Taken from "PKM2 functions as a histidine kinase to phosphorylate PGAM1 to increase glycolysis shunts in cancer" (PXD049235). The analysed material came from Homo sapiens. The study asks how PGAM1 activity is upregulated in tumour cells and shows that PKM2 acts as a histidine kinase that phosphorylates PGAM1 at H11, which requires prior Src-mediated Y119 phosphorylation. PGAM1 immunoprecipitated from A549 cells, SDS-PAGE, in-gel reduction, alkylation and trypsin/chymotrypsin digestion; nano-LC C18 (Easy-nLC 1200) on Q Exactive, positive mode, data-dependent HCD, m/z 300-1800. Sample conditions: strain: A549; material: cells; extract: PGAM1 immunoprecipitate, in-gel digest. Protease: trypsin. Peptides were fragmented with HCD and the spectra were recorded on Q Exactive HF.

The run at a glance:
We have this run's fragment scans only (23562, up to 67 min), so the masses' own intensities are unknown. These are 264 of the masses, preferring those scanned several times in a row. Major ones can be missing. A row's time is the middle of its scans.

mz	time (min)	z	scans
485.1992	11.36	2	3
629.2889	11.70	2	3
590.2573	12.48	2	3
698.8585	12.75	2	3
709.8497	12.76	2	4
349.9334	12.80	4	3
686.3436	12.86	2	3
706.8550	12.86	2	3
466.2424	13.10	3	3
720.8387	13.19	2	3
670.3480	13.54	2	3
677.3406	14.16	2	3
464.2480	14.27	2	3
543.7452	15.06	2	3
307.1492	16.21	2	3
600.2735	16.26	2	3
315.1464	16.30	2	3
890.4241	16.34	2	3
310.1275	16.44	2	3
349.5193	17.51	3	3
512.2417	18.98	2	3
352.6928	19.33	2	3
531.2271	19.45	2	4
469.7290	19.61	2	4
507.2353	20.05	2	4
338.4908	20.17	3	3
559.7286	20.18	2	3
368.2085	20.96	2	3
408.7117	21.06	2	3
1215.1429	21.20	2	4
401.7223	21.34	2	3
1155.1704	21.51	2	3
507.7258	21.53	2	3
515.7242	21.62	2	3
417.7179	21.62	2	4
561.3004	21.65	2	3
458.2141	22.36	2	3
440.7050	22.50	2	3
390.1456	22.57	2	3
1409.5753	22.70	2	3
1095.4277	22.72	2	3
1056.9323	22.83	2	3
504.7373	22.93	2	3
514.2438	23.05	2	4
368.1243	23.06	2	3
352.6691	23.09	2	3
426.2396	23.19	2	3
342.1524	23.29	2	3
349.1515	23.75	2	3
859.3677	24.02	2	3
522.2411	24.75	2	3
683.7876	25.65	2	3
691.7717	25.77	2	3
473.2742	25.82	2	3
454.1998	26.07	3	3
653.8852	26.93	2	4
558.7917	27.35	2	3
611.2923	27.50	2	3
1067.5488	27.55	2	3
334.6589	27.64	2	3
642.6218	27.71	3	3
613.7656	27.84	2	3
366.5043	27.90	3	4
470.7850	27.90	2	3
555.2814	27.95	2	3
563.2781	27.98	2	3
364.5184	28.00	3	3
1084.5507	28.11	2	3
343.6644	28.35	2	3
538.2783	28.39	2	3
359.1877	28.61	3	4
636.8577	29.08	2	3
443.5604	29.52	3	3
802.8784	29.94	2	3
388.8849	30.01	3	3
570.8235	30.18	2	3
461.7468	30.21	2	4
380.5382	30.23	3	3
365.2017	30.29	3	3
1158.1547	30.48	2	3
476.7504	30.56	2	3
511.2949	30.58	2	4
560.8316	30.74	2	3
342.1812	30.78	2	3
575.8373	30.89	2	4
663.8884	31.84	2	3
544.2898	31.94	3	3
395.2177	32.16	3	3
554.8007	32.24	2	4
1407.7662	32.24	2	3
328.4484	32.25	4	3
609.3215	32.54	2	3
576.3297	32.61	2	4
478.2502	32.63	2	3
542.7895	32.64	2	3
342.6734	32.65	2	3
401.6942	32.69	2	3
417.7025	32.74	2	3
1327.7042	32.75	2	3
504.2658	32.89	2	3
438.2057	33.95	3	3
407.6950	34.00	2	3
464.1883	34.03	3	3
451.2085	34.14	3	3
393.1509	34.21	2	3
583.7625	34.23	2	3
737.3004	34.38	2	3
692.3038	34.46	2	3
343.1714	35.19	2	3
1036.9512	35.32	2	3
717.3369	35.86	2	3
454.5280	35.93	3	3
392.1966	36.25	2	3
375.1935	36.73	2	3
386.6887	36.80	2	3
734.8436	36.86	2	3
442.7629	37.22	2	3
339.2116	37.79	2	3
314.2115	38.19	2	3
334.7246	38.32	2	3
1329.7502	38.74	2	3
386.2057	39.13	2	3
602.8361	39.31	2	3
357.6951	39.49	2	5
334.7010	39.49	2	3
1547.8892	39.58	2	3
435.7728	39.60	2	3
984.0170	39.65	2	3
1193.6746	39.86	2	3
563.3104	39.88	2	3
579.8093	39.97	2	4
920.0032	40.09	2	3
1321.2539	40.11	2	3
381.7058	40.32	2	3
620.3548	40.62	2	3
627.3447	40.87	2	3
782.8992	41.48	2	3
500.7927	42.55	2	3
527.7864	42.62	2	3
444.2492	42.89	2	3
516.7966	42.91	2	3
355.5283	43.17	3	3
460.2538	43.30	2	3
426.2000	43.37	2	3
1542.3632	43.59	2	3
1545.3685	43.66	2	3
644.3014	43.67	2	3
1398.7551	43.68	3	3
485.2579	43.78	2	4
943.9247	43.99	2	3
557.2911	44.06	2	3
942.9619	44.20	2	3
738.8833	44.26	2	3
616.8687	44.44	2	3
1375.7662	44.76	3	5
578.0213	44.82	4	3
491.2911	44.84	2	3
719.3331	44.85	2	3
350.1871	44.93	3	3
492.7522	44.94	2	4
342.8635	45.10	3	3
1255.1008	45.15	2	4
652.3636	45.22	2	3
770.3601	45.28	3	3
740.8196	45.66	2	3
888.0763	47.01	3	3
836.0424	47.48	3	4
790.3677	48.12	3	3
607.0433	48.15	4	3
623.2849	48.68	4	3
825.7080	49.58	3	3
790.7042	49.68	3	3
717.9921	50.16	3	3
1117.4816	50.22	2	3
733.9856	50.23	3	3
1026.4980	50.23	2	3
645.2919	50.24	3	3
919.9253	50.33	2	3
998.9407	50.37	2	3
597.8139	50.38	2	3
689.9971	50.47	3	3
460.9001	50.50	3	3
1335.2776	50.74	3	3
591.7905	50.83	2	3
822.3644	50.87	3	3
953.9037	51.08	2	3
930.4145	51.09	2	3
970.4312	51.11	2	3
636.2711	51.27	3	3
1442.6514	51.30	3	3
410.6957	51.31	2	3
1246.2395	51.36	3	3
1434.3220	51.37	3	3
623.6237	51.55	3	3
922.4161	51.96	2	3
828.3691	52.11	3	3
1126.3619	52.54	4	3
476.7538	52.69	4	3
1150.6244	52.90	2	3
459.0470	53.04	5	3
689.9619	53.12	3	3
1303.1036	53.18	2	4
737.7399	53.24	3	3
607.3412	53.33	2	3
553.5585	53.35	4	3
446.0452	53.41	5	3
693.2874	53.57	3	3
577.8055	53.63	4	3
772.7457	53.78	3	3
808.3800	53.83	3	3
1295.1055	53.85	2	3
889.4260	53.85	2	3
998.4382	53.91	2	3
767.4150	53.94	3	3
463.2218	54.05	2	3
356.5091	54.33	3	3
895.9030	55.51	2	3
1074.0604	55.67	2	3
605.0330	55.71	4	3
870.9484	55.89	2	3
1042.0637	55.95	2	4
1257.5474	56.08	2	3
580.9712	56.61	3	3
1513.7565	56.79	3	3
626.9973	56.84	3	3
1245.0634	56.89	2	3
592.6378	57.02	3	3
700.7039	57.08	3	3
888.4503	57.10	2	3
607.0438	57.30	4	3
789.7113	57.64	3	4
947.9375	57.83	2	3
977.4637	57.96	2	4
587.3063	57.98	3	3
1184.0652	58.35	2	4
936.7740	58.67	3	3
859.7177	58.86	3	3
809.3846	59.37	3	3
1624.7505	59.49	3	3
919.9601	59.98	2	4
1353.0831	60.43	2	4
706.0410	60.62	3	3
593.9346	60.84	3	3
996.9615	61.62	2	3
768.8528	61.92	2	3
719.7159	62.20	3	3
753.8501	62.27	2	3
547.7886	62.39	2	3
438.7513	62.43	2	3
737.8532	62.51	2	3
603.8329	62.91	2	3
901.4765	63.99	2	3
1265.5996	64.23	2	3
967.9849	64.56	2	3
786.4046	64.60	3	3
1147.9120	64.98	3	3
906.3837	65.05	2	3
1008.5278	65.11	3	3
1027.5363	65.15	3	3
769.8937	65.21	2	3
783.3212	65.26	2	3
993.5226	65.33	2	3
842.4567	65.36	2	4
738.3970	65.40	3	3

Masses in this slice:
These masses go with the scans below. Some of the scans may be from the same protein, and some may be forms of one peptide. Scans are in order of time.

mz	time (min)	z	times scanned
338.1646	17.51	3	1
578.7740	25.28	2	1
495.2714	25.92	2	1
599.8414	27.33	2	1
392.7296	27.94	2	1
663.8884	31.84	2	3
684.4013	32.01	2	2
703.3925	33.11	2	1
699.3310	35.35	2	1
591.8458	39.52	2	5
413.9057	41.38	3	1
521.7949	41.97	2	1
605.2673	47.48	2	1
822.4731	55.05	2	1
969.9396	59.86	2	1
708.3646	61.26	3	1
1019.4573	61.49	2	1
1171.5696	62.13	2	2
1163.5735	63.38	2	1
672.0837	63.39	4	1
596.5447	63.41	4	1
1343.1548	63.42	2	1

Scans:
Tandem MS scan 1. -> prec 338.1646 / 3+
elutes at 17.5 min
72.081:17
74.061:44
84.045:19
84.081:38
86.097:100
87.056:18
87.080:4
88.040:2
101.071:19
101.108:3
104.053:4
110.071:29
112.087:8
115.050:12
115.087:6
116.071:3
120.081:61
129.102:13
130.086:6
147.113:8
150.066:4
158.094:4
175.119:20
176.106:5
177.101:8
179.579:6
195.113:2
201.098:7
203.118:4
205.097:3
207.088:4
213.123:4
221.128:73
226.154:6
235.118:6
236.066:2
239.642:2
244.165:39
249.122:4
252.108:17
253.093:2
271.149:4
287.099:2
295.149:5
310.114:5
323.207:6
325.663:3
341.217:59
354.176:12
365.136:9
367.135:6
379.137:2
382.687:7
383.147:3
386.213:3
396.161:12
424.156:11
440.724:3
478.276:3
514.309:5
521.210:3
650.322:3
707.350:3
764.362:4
Candidate sequences:
1. TFGGGDHPPK (99%)
From: Glutathione S-transferase class-mu 26 kDa isozyme (P08515, Schistosoma japonicum)
Peak identities:
- 221.13: a(2)
- 120.08: imm(F)
- 341.22: y(3)
- 74.06: y(1)++
- 244.17: y(2)
- 84.08: imm(K-NH3)
- 110.07: imm(H)
- 87.06: int GG-CO
- 129.10: y(1)-H2O
- 115.05: int GG
- 354.18: y(7)++
- 147.11: y(1)
- 177.10: int FG-CO
- 382.69: y(8)++
- 226.15: y(2)-H2O
- 323.21: y(3)-H2O
- 130.09: y(1)-NH3
- 367.14: int GGDH
- 235.12: int HP
- 310.11: int GDH
- 764.36: y(8)
- 249.12: b(2)
- 205.10: int FG
- 325.66: y(6)++
- 101.11: imm(K)
- 650.32: y(6)
- 478.28: y(4)
- 707.35: y(7)
- 88.04: imm(D)
- 253.09: int DH
- 195.11: int PP
- 239.64: y(4)++
- 287.10: int GGGD

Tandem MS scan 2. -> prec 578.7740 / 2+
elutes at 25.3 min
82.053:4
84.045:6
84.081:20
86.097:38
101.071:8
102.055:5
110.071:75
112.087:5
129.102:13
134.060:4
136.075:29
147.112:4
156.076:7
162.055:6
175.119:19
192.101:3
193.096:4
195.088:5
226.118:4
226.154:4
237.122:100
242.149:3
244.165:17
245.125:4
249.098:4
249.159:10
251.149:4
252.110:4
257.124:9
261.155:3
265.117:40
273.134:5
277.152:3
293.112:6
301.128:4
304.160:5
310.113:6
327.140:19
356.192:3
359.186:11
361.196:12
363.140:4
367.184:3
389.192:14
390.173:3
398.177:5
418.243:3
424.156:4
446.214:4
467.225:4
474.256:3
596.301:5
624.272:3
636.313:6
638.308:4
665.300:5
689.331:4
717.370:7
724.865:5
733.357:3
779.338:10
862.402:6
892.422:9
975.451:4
Candidate sequences:
1. TYLNGDHVTH (98%)
From: Glutathione S-transferase class-mu 26 kDa isozyme (P08515, Schistosoma japonicum)
Peak identities:
- 237.12: a(2)
- 110.07: imm(H)
- 265.12: b(2)
- 86.10: imm(L/I)
- 136.08: imm(Y)
- 249.16: int YL-CO
- 779.34: y(7)
- 892.42: y(8)
- 257.12: y(2)
- 156.08: y(1)
- 310.11: int GDH
- 665.30: y(6)
- 424.16: int NGDH
- 277.15: int YL
- 390.17: y(7)++
- 356.19: y(3)

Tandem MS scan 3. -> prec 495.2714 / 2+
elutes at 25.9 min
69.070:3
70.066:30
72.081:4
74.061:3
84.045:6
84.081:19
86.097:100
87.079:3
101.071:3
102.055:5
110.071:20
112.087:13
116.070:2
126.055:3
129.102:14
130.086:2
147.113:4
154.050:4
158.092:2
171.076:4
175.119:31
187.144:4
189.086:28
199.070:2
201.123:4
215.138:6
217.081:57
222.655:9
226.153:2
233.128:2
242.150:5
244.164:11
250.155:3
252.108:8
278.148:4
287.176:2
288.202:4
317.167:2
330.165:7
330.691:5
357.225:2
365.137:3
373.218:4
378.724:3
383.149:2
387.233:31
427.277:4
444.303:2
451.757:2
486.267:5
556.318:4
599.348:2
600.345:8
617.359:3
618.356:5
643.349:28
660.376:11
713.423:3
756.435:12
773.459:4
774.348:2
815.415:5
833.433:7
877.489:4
Candidate sequences:
1. SEISELRR (90%)
Peak identities:
- 86.10: imm(L/I)
- 217.08: b(2)
- 175.12: y(1)
- 387.23: y(6)++
- 189.09: a(2)
- 643.35: y(5)-NH3
- 112.09: imm(R-NH3)
- 756.44: y(6)-NH3
- 660.38: y(5)
- 330.17: b(3)
- 84.05: imm(E-H2O)
- 330.69: y(5)++
- 102.06: imm(E)
- 486.27: p-H2O++
- 815.42: b(7)
- 773.46: y(6)
- 201.12: int IS
- 427.28: y(3)-NH3
- 556.32: y(4)-NH3
- 378.72: y(6)-NH3++
- 444.30: y(3)
- 451.76: y(7)++
- 158.09: y(1)-NH3
- 199.07: b(2)-H2O
- 287.18: y(4)++

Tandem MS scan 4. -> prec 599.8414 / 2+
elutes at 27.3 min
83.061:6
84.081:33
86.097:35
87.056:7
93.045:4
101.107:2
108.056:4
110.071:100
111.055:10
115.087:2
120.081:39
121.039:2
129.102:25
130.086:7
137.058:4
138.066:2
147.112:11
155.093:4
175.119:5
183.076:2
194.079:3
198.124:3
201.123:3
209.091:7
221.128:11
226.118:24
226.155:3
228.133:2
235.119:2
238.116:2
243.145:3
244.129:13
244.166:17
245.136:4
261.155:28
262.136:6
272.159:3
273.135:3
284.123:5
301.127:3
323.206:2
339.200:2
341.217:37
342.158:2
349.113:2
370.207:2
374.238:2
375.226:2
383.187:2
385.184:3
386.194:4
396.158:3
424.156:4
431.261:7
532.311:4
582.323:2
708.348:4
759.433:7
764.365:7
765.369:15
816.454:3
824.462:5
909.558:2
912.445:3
Candidate sequences: unidentified

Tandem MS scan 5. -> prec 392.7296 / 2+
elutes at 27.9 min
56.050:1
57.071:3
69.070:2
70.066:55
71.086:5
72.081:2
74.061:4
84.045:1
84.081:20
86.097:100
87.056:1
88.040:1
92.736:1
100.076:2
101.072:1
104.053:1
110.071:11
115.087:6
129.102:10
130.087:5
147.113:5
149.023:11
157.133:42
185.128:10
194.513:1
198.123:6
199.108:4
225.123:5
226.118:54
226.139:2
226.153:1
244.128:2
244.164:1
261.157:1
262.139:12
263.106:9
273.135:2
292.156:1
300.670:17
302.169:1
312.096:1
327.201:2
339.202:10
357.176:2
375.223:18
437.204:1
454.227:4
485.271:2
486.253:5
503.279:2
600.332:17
Candidate sequences:
1. AIPQIDK (99%)
From: Glutathione S-transferase class-mu 26 kDa isozyme (P08515, Schistosoma japonicum)
Peak identities:
- 86.10: imm(L/I)
- 70.07: imm(P)
- 226.12: int PQ
- 157.13: a(2)
- 84.08: imm(K-NH3)
- 375.22: y(3)
- 600.33: y(5)
- 300.67: y(5)++
- 262.14: y(2)
- 129.10: y(1)-H2O
- 185.13: b(2)
- 339.20: int IPQ
- 198.12: int PQ-CO
- 147.11: y(1)
- 486.25: y(4)-NH3
- 130.09: y(1)-NH3
- 454.23: int PQID
- 244.13: y(2)-H2O
- 357.18: int QID
- 485.27: y(4)-H2O
- 503.28: y(4)
- 292.16: y(5)-NH3++
- 88.04: imm(D)
- 101.07: imm(Q)
- 84.05: imm(Q-NH3)

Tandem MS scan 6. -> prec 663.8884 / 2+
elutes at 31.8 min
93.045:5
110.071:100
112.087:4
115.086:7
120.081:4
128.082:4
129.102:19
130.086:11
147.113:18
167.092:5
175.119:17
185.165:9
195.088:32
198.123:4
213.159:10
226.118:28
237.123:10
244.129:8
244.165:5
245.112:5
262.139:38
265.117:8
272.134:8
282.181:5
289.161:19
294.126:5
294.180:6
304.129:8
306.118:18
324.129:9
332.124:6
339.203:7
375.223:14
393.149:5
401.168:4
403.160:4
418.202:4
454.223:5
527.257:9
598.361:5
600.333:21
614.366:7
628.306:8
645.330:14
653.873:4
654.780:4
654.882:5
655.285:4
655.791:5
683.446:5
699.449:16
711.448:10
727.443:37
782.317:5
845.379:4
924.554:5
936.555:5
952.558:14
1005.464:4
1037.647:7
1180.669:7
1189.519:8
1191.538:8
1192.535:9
Candidate sequences: unknown

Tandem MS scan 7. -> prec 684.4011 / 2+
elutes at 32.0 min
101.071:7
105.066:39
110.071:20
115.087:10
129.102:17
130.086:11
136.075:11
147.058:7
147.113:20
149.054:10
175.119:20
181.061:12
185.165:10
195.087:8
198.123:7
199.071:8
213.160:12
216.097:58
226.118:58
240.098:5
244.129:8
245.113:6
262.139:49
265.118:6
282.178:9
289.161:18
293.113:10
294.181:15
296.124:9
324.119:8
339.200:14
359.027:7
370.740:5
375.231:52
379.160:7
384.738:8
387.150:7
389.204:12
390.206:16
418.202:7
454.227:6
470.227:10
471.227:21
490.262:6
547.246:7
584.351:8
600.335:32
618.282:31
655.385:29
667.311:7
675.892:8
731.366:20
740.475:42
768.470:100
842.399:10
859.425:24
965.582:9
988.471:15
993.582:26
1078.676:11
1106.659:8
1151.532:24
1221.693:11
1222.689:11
Candidate sequences:
1. K[Carbamidomethyl]RIEAIPQIDK (45%)
2. KRIE[Carbamidomethyl]AIPQIDK (30%)
Positional isomers that this scan does not fully resolve.
From: Glutathione S-transferase class-mu 26 kDa isozyme (P08515, Schistosoma japonicum), if the peptide is right
Peak identities for the first candidate:
- 768.47: b(6)
- 262.14: y(2)
- 740.48: a(6)
- 600.34: y(5)
- 655.39: b(5)
- 993.58: b(8)
- 147.11: y(1)
- 129.10: y(1)-H2O
- 339.20: int IPQ
- 130.09: y(1)-NH3
- 1222.69: b(10) isotope
- 1078.68: a(9)
- 1221.69: b(10)
- 965.58: a(8)
- 244.13: y(2)-H2O
- 384.74: b(6)++
- 584.35: b(4)
- 1106.66: b(9)
- 675.89: p-NH3++
- 101.07: imm(Q)
- 454.23: int PQID
- 245.11: y(2)-NH3

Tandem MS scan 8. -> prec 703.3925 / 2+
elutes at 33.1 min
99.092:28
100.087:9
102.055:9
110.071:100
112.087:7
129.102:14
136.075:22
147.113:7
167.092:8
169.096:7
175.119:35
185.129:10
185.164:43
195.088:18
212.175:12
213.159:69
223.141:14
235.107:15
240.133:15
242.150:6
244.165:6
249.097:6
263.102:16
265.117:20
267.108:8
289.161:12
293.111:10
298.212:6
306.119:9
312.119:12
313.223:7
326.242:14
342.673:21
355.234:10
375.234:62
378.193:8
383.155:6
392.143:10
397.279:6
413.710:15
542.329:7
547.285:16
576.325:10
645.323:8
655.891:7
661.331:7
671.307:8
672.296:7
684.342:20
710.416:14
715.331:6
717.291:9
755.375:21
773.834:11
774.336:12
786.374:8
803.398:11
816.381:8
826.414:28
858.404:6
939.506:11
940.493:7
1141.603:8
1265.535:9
Candidate sequences: not identified

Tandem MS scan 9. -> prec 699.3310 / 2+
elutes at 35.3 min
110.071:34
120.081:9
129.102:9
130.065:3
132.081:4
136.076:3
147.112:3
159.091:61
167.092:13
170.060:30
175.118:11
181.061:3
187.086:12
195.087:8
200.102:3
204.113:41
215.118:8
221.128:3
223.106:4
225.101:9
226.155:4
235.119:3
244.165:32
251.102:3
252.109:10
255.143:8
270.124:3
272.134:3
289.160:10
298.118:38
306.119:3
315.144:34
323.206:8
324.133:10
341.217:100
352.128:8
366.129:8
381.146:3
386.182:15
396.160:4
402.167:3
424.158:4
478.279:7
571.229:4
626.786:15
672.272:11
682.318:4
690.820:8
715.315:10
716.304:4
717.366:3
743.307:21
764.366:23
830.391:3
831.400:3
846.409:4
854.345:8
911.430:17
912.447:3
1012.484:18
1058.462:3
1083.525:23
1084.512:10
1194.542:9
Relative to scan 1, the neutral mass is about 385.18 Da heavier. Recurring here: scan 1's y(1), y(2), y(3), y(4) and y(8).
Candidate sequences:
1. WQATFGGGDHPPK (99%)
From: Glutathione S-transferase class-mu 26 kDa isozyme (P08515, Schistosoma japonicum)
Peak identities:
- 341.22: y(3)
- 159.09: imm(W)
- 298.12: b(2)-NH3
- 110.07: imm(H)
- 315.14: b(2)
- 244.17: y(2)
- 764.37: y(8)
- 1083.53: y(11)
- 1012.48: y(10)
- 911.43: y(9)
- 386.18: b(3)
- 120.08: imm(F)
- 1194.54: y(12)-NH3
- 129.10: y(1)-H2O
- 690.82: p-NH3++
- 323.21: y(3)-H2O
- 478.28: y(4)
- 226.16: y(2)-H2O
- 147.11: y(1)
- 200.10: int QA
- 235.12: int HP

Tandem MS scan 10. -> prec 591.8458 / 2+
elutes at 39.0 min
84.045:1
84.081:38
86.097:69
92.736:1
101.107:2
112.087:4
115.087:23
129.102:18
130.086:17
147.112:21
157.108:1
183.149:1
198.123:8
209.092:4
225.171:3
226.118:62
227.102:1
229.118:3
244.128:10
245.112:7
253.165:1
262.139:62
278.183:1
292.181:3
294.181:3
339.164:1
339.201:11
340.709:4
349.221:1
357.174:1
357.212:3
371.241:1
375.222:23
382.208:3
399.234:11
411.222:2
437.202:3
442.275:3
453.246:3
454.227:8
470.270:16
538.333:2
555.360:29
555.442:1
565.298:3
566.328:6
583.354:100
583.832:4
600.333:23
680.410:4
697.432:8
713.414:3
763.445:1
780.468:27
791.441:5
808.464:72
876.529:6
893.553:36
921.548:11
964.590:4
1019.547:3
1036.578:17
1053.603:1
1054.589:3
Compared with scan 5, the neutral mass is about 398.23 Da heavier. Recurring here: scan 5's y(1), y(2), y(3) and y(5). Shifted by that mass: that scan's b(2) to 583.35 (b(5) here).
Candidate sequences:
1. RIEAIPQIDK (99%)
From: Glutathione S-transferase class-mu 26 kDa isozyme (P08515, Schistosoma japonicum)
Peak identities:
- 583.35: b(5)
- 808.46: b(7)
- 86.10: imm(L/I)
- 226.12: int PQ
- 262.14: y(2)
- 84.08: imm(K-NH3)
- 893.55: a(8)
- 555.36: a(5)
- 780.47: a(7)
- 375.22: y(3)
- 600.33: y(5)
- 147.11: y(1)
- 129.10: y(1)-H2O
- 130.09: y(1)-NH3
- 1036.58: b(9)
- 470.27: b(4)
- 921.55: b(8)
- 339.20: int IPQ
- 399.23: b(3)
- 244.13: y(2)-H2O
- 198.12: int PQ-CO
- 454.23: int PQID
- 245.11: y(2)-NH3
- 566.33: b(5)-NH3
- 791.44: b(7)-NH3
- 340.71: b(6)++
- 680.41: b(6)
- 112.09: imm(R-NH3)
- 1019.55: b(9)-NH3
- 382.21: b(3)-NH3
- 453.25: b(4)-NH3
- 357.21: y(6)++
- 292.18: b(5)++
- 229.12: int ID
- 713.41: y(6)
- 442.28: a(4)
- 411.22: int EAIP
- 101.11: imm(K)
- 371.24: a(3)
- 84.05: imm(E-H2O)
- 253.17: b(2)-NH3
- 357.17: int QID

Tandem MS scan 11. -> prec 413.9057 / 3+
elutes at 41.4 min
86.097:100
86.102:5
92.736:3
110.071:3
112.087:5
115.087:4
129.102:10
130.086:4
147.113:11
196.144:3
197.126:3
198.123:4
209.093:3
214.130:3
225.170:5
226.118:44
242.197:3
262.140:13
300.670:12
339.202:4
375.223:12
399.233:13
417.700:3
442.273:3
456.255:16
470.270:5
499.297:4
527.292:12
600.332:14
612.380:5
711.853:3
Relative to scan 10, this peptide measures about 57.02 Da heavier. The peaks in common include that scan's y(1), y(2), y(3) and y(5). Shifted by that mass: that scan's b(3) to 456.26, b(4) to 527.29.
Candidate sequences:
1. [Carbamidomethyl]-RIEAIPQIDK (80%)
From: Glutathione S-transferase class-mu 26 kDa isozyme (P08515, Schistosoma japonicum), if the peptide is right
Peak identities:
- 86.10: imm(L/I)
- 226.12: int PQ
- 456.26: b(3)
- 600.33: y(5)
- 262.14: y(2)
- 527.29: b(4)
- 300.67: y(5)++
- 375.22: y(3)
- 147.11: y(1)
- 129.10: y(1)-H2O
- 112.09: imm(R-NH3)
- 130.09: y(1)-NH3
- 499.30: a(4)
- 339.20: int IPQ
- 198.12: int PQ-CO
- 214.13: b(1)

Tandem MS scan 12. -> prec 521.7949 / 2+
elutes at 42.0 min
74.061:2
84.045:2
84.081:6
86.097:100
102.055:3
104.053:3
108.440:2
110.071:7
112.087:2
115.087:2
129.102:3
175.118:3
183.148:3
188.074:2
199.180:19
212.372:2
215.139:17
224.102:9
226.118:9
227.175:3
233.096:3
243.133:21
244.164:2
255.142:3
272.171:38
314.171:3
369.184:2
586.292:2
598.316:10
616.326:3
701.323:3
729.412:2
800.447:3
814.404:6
Candidate sequences: no confident match

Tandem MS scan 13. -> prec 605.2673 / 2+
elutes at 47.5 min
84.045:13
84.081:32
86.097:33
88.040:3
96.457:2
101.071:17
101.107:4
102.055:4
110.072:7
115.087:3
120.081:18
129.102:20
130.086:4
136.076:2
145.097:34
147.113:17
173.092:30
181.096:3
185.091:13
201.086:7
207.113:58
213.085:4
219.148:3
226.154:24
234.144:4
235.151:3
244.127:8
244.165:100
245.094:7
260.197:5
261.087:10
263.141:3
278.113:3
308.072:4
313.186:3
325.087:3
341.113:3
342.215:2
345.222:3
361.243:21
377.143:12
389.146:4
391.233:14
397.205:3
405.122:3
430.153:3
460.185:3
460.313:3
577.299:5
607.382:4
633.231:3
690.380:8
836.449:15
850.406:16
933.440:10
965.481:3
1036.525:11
Candidate sequences:
1. DPM[Oxidation]C[Carbamidomethyl]LDAFPK (99%)
From: Glutathione S-transferase class-mu 26 kDa isozyme (P08515, Schistosoma japonicum)
Peak identities:
- 244.17: y(2)
- 86.10: imm(L/I)
- 84.08: imm(K-NH3)
- 226.15: y(2)-H2O
- 129.10: y(1)-H2O
- 120.08: imm(F)
- 147.11: y(1)
- 850.41: y(7)
- 391.23: y(3)
- 185.09: a(2)
- 690.38: y(6)
- 577.30: y(5)
- 101.11: imm(K)
- 213.09: b(2)
- 130.09: y(1)-NH3
- 389.15: int C[Carbamidomethyl]LD
- 405.12: int PM[Oxidation]C[Carbamidomethyl]
- 460.19: int C[Carbamidomethyl]LDA
- 633.23: b(5)
- 88.04: a(1)

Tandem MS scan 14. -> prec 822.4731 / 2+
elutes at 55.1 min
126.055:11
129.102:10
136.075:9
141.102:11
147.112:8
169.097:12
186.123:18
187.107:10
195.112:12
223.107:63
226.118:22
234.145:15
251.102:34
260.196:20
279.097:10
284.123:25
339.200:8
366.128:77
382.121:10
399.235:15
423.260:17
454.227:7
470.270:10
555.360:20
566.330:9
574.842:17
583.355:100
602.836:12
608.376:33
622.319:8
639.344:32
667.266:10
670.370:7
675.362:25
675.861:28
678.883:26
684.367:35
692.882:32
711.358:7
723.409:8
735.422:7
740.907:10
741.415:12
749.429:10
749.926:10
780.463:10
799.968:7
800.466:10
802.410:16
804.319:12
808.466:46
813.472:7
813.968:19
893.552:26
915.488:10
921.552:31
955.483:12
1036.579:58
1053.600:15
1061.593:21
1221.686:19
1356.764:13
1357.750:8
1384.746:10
Compared with scan 10, this peptide measures about 461.25 Da heavier. Shared peaks include scan 10's b(3), b(4), b(5), b(7), b(8), b(9) and y(1). Moved by the same mass: scan 10's y(2) to 723.41 (y(5) here), y(5) to 1061.59 (y(8) here).
Candidate sequences:
1. RIEAIPQIDK[Carbamidomethyl]YLK (90%)
From: Glutathione S-transferase class-mu 26 kDa isozyme (P08515, Schistosoma japonicum)
Peak identities:
- 583.36: b(5)
- 1036.58: b(9)
- 808.47: b(7)
- 684.37: b(11)-NH3++
- 608.38: y(4)
- 692.88: b(11)++
- 639.34: int PQIDK[Carbamidomethyl]
- 921.55: b(8)
- 893.55: a(8)
- 678.88: y(11)-H2O++
- 226.12: int PQ
- 1061.59: y(8)
- 260.20: y(2)
- 555.36: a(5)
- 1221.69: b(10)
- 813.97: p-NH3++
- 423.26: y(3)
- 802.41: int PQIDK[Carbamidomethyl]Y
- 399.24: b(3)
- 1356.76: y(11)-H2O
- 602.84: b(10)-NH3++
- 741.42: b(12)-NH3++ isotope
- 470.27: b(4)
- 749.93: b(12)++ isotope
- 129.10: y(1)-H2O
- 740.91: b(12)-NH3++
- 749.43: b(12)++
- 1384.75: b(11)
- 136.08: imm(Y)
- 566.33: b(5)-NH3
- 723.41: y(5)
- 1357.75: y(11)-NH3
- 339.20: int IPQ
- 147.11: y(1)
- 813.47: p-H2O++
- 454.23: int PQID
- 735.42: y(12)-H2O++

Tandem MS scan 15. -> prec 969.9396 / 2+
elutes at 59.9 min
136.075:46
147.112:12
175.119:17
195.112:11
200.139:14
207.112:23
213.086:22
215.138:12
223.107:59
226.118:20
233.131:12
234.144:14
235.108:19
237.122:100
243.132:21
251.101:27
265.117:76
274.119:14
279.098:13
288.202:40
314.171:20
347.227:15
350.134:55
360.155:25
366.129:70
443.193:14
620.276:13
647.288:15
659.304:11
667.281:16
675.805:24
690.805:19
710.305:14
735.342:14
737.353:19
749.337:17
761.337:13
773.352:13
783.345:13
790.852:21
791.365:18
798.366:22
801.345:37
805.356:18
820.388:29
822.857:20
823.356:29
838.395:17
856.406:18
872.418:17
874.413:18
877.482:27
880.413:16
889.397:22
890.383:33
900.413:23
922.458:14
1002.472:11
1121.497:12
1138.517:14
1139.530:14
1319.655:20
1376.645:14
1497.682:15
Candidate sequences:
1. TYLNGDHVTHPDFM[Oxidation]LY (50%)
From: Glutathione S-transferase class-mu 26 kDa isozyme (P08515, Schistosoma japonicum), if the peptide is right
Peak identities:
- 237.12: a(2)
- 265.12: b(2)
- 136.08: imm(Y)
- 801.35: b(7)
- 823.36: b(14)++ isotope
- 360.16: int PDF
- 675.81: b(12)++
- 900.41: b(8)
- 822.86: b(14)++
- 749.34: b(13)++
- 872.42: a(8)
- 667.28: b(12)-NH3++
- 1497.68: b(13)
- 1139.53: b(10) isotope
- 1138.52: b(10)
- 783.35: b(7)-H2O
- 773.35: a(7)
- 620.28: int PDFM[Oxidation]L
- 1121.50: b(10)-NH3

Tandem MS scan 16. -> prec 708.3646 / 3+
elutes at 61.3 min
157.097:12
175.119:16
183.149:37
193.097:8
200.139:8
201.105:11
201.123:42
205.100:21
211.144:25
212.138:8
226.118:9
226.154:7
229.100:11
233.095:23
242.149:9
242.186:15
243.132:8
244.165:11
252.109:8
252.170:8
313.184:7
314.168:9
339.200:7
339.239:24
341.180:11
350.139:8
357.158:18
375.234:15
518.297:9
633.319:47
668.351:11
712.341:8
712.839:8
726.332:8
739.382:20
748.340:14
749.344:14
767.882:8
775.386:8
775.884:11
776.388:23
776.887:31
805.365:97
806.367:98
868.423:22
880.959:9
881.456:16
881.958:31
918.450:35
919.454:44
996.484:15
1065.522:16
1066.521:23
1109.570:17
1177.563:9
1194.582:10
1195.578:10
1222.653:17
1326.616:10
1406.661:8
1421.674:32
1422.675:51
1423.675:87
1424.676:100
Candidate sequences:
1. TMIQSPSGVILQEAADVHAR (90%)
From: Desmoplakin (DSP, P15924)
Peak identities:
- 233.10: b(2)
- 868.42: y(8)
- 205.10: a(2)
- 739.38: y(7)
- 1109.57: y(10)
- 1222.65: y(11)
- 175.12: y(1)
- 996.48: y(9)
- 668.35: y(6)

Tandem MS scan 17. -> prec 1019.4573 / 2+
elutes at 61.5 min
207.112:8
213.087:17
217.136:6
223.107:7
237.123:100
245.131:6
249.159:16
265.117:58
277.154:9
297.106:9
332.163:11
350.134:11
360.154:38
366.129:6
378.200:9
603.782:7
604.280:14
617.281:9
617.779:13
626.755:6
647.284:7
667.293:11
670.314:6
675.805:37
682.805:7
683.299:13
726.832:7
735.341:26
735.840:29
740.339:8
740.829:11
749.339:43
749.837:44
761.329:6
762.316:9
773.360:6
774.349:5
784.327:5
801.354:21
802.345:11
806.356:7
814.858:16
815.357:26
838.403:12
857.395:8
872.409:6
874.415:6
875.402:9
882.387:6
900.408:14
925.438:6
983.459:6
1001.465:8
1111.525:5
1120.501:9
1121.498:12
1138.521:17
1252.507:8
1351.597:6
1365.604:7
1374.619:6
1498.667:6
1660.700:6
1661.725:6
Candidate sequences:
1. TYLNGDHVTHPDFMLYD (99%)
From: Glutathione S-transferase class-mu 26 kDa isozyme (P08515, Schistosoma japonicum)
Peak identities:
- 237.12: a(2)
- 265.12: b(2)
- 749.84: b(13)++ isotope
- 749.34: b(13)++
- 360.15: int PDF
- 675.81: b(12)++
- 815.36: b(14)++ isotope
- 801.35: b(7)
- 1138.52: b(10)
- 213.09: int PD
- 249.16: int YL-CO
- 814.86: b(14)++
- 604.28: int PDFML
- 1121.50: b(10)-NH3
- 667.29: b(12)-NH3++
- 740.83: b(13)-NH3++
- 277.15: int YL
- 378.20: b(3)
- 297.11: y(2)
- 1001.47: b(9)
- 740.34: b(13)-H2O++
- 773.36: a(7)
- 1660.70: y(14)
- 983.46: b(9)-H2O
- 245.13: int ML
- 217.14: int ML-CO
- 1374.62: y(11)
- 784.33: b(7)-NH3

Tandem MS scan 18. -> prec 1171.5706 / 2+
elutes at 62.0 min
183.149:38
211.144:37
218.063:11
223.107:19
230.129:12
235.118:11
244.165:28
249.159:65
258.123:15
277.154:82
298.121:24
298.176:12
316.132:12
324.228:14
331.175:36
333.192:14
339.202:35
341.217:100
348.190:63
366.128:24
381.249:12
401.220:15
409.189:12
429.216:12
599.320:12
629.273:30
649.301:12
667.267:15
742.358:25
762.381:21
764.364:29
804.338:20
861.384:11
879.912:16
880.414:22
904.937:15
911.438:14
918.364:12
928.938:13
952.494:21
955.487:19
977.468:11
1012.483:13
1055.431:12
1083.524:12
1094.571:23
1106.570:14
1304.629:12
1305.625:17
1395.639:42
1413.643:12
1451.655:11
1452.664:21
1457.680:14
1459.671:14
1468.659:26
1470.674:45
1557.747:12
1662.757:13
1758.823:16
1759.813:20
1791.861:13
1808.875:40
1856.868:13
Compared with scan 9, this peptide measures about 944.48 Da heavier. Recurring here: that scan's y(2), y(3), y(8), y(9), y(10) and y(11).
Candidate sequences:
1. YIAWPLQGW[Oxidation]QATFGGGDHPPK (70%)
From: Glutathione S-transferase class-mu 26 kDa isozyme (P08515, Schistosoma japonicum), if the peptide is right
Peak identities:
- 341.22: y(3)
- 277.15: b(2)
- 249.16: a(2)
- 348.19: b(3)
- 1470.67: y(14)
- 1395.64: y(13)-H2O
- 1808.88: y(17)
- 183.15: int PL-CO
- 211.14: int PL
- 339.20: int PLQ
- 764.36: y(8)
- 244.17: y(2)
- 1452.66: y(14)-H2O
- 258.12: int AW
- 904.94: y(17)++
- 911.44: y(9)
- 1012.48: y(10)
- 1083.52: y(11)
- 1413.64: y(13)
- 230.13: int AW-CO
- 235.12: int HP

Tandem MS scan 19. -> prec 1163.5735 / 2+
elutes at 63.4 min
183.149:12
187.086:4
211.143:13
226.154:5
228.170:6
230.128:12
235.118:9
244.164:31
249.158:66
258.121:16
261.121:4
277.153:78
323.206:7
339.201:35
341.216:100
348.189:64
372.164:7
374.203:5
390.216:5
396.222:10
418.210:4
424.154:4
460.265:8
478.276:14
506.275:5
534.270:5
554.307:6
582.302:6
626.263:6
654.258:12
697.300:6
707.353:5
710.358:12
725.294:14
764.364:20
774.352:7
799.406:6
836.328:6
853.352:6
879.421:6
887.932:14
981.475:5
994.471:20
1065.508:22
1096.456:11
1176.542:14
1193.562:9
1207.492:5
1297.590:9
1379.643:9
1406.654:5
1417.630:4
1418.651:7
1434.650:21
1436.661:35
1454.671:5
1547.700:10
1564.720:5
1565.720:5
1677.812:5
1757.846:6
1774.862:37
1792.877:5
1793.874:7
Against scan 9, this peptide measures about 928.48 Da heavier. Shared peaks include that scan's y(2), y(3), y(4) and y(8).
Candidate sequences:
1. YIAWPLQGWQATFGGGDHPPK (90%)
From: Glutathione S-transferase class-mu 26 kDa isozyme (P08515, Schistosoma japonicum)
Peak identities:
- 341.22: y(3)
- 277.15: b(2)
- 249.16: a(2)
- 348.19: b(3)
- 1774.86: y(17)-H2O
- 1436.66: y(14)-H2O
- 339.20: int PLQ
- 244.16: y(2)
- 1065.51: y(11)-H2O
- 764.36: y(8)
- 994.47: y(10)-H2O
- 258.12: int AW
- 478.28: y(4)
- 887.93: y(17)-H2O++
- 211.14: int PL
- 230.13: int AW-CO
- 710.36: int PLQGWQ
- 183.15: int PL-CO
- 396.22: int PLQG
- 1193.56: y(12)-H2O
- 235.12: int HP
- 1379.64: y(13)-H2O
- 460.27: y(4)-H2O
- 372.16: int QGW
- 323.21: y(3)-H2O
- 1793.87: y(17) isotope
- 582.30: int PLQGW
- 1677.81: y(16)-H2O
- 226.15: y(2)-H2O
- 1565.72: y(15)-H2O isotope
- 1454.67: y(14)
- 1792.88: y(17)
- 534.27: b(4)
- 1564.72: y(15)-H2O
- 506.28: a(4)

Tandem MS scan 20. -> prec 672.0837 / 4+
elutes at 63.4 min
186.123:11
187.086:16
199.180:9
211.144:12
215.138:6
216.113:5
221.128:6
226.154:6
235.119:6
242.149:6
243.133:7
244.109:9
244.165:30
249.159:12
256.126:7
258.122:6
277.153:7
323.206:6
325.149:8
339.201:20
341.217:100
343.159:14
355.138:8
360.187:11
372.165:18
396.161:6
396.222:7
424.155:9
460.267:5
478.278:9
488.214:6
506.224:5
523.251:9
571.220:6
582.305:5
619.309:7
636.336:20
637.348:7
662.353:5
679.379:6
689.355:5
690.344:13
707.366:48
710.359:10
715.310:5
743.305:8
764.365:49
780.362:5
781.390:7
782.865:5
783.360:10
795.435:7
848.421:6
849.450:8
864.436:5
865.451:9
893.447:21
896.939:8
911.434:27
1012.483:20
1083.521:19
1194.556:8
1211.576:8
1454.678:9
Against scan 19, the neutral mass is about 359.17 Da heavier. Shared peaks include scan 19's y(2), y(3), y(4), y(8) and y(14). Shifted by that mass: that scan's b(2) to 636.34 (b(5) here), b(3) to 707.37 (b(6) here), b(4) to 893.45 (b(7) here).
Candidate sequences:
1. [Carbamidomethyl]-SSKYIAWPLQGWQATFGGGDHPPK (55%)
2. SSK[Carbamidomethyl]YIAWPLQGWQATFGGGDHPPK (20%)
Positional isomers that this scan does not fully resolve.
From: Glutathione S-transferase class-mu 26 kDa isozyme (P08515, Schistosoma japonicum), if the peptide is right
Peak identities for the first candidate:
- 341.22: y(3)
- 764.37: y(8)
- 707.37: b(6)
- 244.17: y(2)
- 911.43: y(9)
- 893.45: b(7)
- 339.20: int PLQ
- 636.34: b(5)
- 1012.48: y(10)
- 1083.52: y(11)
- 372.17: int QGW
- 343.16: b(3)-NH3
- 690.34: b(6)-NH3
- 211.14: int PL
- 249.16: int YI-CO
- 360.19: b(3)
- 783.36: y(15)-NH3++
- 710.36: int PLQGWQ
- 244.11: int GW
- 523.25: b(4)
- 478.28: y(4)
- 865.45: a(7)
- 1454.68: y(14)
- 1211.58: y(12)
- 896.94: y(17)++
- 1194.56: y(12)-NH3
- 619.31: b(5)-NH3
- 396.22: int PLQG
- 277.15: int YI
- 323.21: y(3)-H2O
- 235.12: int HP
- 679.38: a(6)
- 258.12: int AW
- 226.15: y(2)-H2O
- 242.15: int LQ
- 848.42: y(16)++
- 782.87: y(15)-H2O++
- 582.31: int PLQGW
- 506.22: b(4)-NH3
- 460.27: y(4)-H2O
- 689.36: b(6)-H2O
- 216.11: int GW-CO

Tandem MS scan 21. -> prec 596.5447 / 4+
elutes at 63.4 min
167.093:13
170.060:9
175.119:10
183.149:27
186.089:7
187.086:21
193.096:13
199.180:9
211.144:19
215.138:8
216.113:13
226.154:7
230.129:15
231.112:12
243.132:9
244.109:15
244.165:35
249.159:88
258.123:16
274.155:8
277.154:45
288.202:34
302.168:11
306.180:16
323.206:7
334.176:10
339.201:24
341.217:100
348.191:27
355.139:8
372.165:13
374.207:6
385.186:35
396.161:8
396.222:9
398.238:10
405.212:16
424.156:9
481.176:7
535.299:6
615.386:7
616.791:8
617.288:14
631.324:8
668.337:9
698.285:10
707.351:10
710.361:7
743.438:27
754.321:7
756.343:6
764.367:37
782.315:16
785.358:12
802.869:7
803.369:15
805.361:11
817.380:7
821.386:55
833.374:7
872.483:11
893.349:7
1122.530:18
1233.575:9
Relative to scan 19, the neutral mass is about 57.02 Da heavier. The peaks in common include that scan's b(2), b(3), y(2) and y(3). Shifted by that mass: that scan's y(4) to 535.30, y(8) to 821.39.
Candidate sequences:
1. YIAWPLQGWQATFGGGDH[Carbamidomethyl]PPK (75%)
From: Glutathione S-transferase class-mu 26 kDa isozyme (P08515, Schistosoma japonicum), if the peptide is right
Peak identities:
- 341.22: y(3)
- 249.16: a(2)
- 821.39: y(8)
- 277.15: b(2)
- 764.37: y(7)
- 244.17: y(2)
- 348.19: b(3)
- 183.15: int PL-CO
- 339.20: int PLQ
- 211.14: int PL
- 1122.53: y(11)-H2O
- 258.12: int AW
- 244.11: int GW
- 230.13: int AW-CO
- 216.11: int GW-CO
- 372.17: int QGW
- 707.35: y(6)
- 396.22: int PLQG
- 424.16: int GGDH[Carbamidomethyl]
- 631.32: b(5)
- 226.15: y(2)-H2O
- 710.36: int PLQGWQ
- 323.21: y(3)-H2O
- 535.30: y(4)

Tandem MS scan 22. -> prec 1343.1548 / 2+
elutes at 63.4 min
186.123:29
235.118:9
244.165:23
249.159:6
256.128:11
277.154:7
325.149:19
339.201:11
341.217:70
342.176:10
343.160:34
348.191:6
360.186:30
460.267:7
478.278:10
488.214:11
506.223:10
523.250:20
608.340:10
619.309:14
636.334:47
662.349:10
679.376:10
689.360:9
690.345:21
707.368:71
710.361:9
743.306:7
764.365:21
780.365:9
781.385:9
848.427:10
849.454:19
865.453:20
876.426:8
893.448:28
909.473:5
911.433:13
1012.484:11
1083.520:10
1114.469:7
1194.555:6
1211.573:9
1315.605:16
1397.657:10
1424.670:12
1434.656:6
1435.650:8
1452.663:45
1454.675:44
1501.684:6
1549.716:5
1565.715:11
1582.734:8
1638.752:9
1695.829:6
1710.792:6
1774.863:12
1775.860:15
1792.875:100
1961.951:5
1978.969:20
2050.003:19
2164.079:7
Against scan 19, this peptide measures about 359.16 Da heavier. Recurring here: that scan's y(2), y(3), y(4), y(8), y(14) and y(17). Moved by the same mass: scan 19's b(3) to 707.37 (b(6) here), b(4) to 893.45 (b(7) here).
Candidate sequences:
1. [Carbamidomethyl]-SSKYIAWPLQGWQATFGGGDHPPK (70%)
From: Glutathione S-transferase class-mu 26 kDa isozyme (P08515, Schistosoma japonicum), if the peptide is right
Peak identities:
- 1792.88: y(17)
- 707.37: b(6)
- 341.22: y(3)
- 636.33: b(5)
- 1454.68: y(14)
- 343.16: b(3)-NH3
- 360.19: b(3)
- 893.45: b(7)
- 244.17: y(2)
- 690.35: b(6)-NH3
- 764.37: y(8)
- 865.45: a(7)
- 1978.97: b(17)
- 523.25: b(4)
- 2050.00: y(19)
- 1775.86: y(17)-NH3
- 619.31: b(5)-NH3
- 911.43: y(9)
- 339.20: int PLQ
- 1012.48: y(10)
- 1565.72: y(15)-NH3
- 506.22: b(4)-NH3
- 608.34: a(5)
- 679.38: a(6)
- 478.28: y(4)
- 1083.52: y(11)
- 342.18: b(3)-H2O
- 1397.66: y(13)
- 710.36: int PLQGWQ
- 235.12: int HP
- 689.36: b(6)-H2O
- 1211.57: y(12)
- 876.43: b(7)-NH3
- 1582.73: y(15)
- 277.15: int YI
- 460.27: y(4)-H2O
- 1695.83: y(16)
- 1194.56: y(12)-NH3
- 348.19: int YIA
- 249.16: int YI-CO
- 1961.95: b(17)-NH3

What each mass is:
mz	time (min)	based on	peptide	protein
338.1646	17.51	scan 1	TFGGGDHPPK	Glutathione S-transferase class-mu 26 kDa isozyme (P08515)
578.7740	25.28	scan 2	TYLNGDHVTH	Glutathione S-transferase class-mu 26 kDa isozyme (P08515)
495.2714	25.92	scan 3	SEISELRR	-
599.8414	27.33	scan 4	unlabelled	-
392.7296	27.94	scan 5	AIPQIDK	Glutathione S-transferase class-mu 26 kDa isozyme (P08515)
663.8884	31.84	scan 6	unlabelled	-
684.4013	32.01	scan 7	K[Carbamidomethyl]RIEAIPQIDK (only a guess)	Glutathione S-transferase class-mu 26 kDa isozyme (P08515), if the peptide is right
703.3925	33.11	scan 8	unlabelled	-
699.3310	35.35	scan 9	WQATFGGGDHPPK	Glutathione S-transferase class-mu 26 kDa isozyme (P08515)
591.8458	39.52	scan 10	RIEAIPQIDK	Glutathione S-transferase class-mu 26 kDa isozyme (P08515)
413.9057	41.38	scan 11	[Carbamidomethyl]-RIEAIPQIDK (uncertain)	Glutathione S-transferase class-mu 26 kDa isozyme (P08515), if the peptide is right
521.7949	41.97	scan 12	unlabelled	-
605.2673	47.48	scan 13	DPM[Oxidation]C[Carbamidomethyl]LDAFPK	Glutathione S-transferase class-mu 26 kDa isozyme (P08515)
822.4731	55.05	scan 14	RIEAIPQIDK[Carbamidomethyl]YLK	Glutathione S-transferase class-mu 26 kDa isozyme (P08515)
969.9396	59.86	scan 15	TYLNGDHVTHPDFM[Oxidation]LY (uncertain)	Glutathione S-transferase class-mu 26 kDa isozyme (P08515), if the peptide is right
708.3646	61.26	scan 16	TMIQSPSGVILQEAADVHAR	DSP
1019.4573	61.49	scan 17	TYLNGDHVTHPDFMLYD	Glutathione S-transferase class-mu 26 kDa isozyme (P08515)
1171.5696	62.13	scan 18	YIAWPLQGW[Oxidation]QATFGGGDHPPK (uncertain)	Glutathione S-transferase class-mu 26 kDa isozyme (P08515), if the peptide is right
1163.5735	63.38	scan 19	YIAWPLQGWQATFGGGDHPPK	Glutathione S-transferase class-mu 26 kDa isozyme (P08515)
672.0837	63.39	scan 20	[Carbamidomethyl]-SSKYIAWPLQGWQATFGGGDHPPK (uncertain)	Glutathione S-transferase class-mu 26 kDa isozyme (P08515), if the peptide is right
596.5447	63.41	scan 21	YIAWPLQGWQATFGGGDH[Carbamidomethyl]PPK (uncertain)	Glutathione S-transferase class-mu 26 kDa isozyme (P08515), if the peptide is right
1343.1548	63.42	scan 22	[Carbamidomethyl]-SSKYIAWPLQGWQATFGGGDHPPK (uncertain)	Glutathione S-transferase class-mu 26 kDa isozyme (P08515), if the peptide is right

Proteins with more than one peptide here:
- Scans 1, 2, 5, 9, 10, 13, 14, 17 and 19: 9 peptides of Glutathione S-transferase class-mu 26 kDa isozyme (P08515, Schistosoma japonicum). These scans cover residues 141-157, 166-175, 182-194 and 198-218 of its 218 residues. Scans 7, 11, 15, 18, 20, 21 and 22 may belong here too.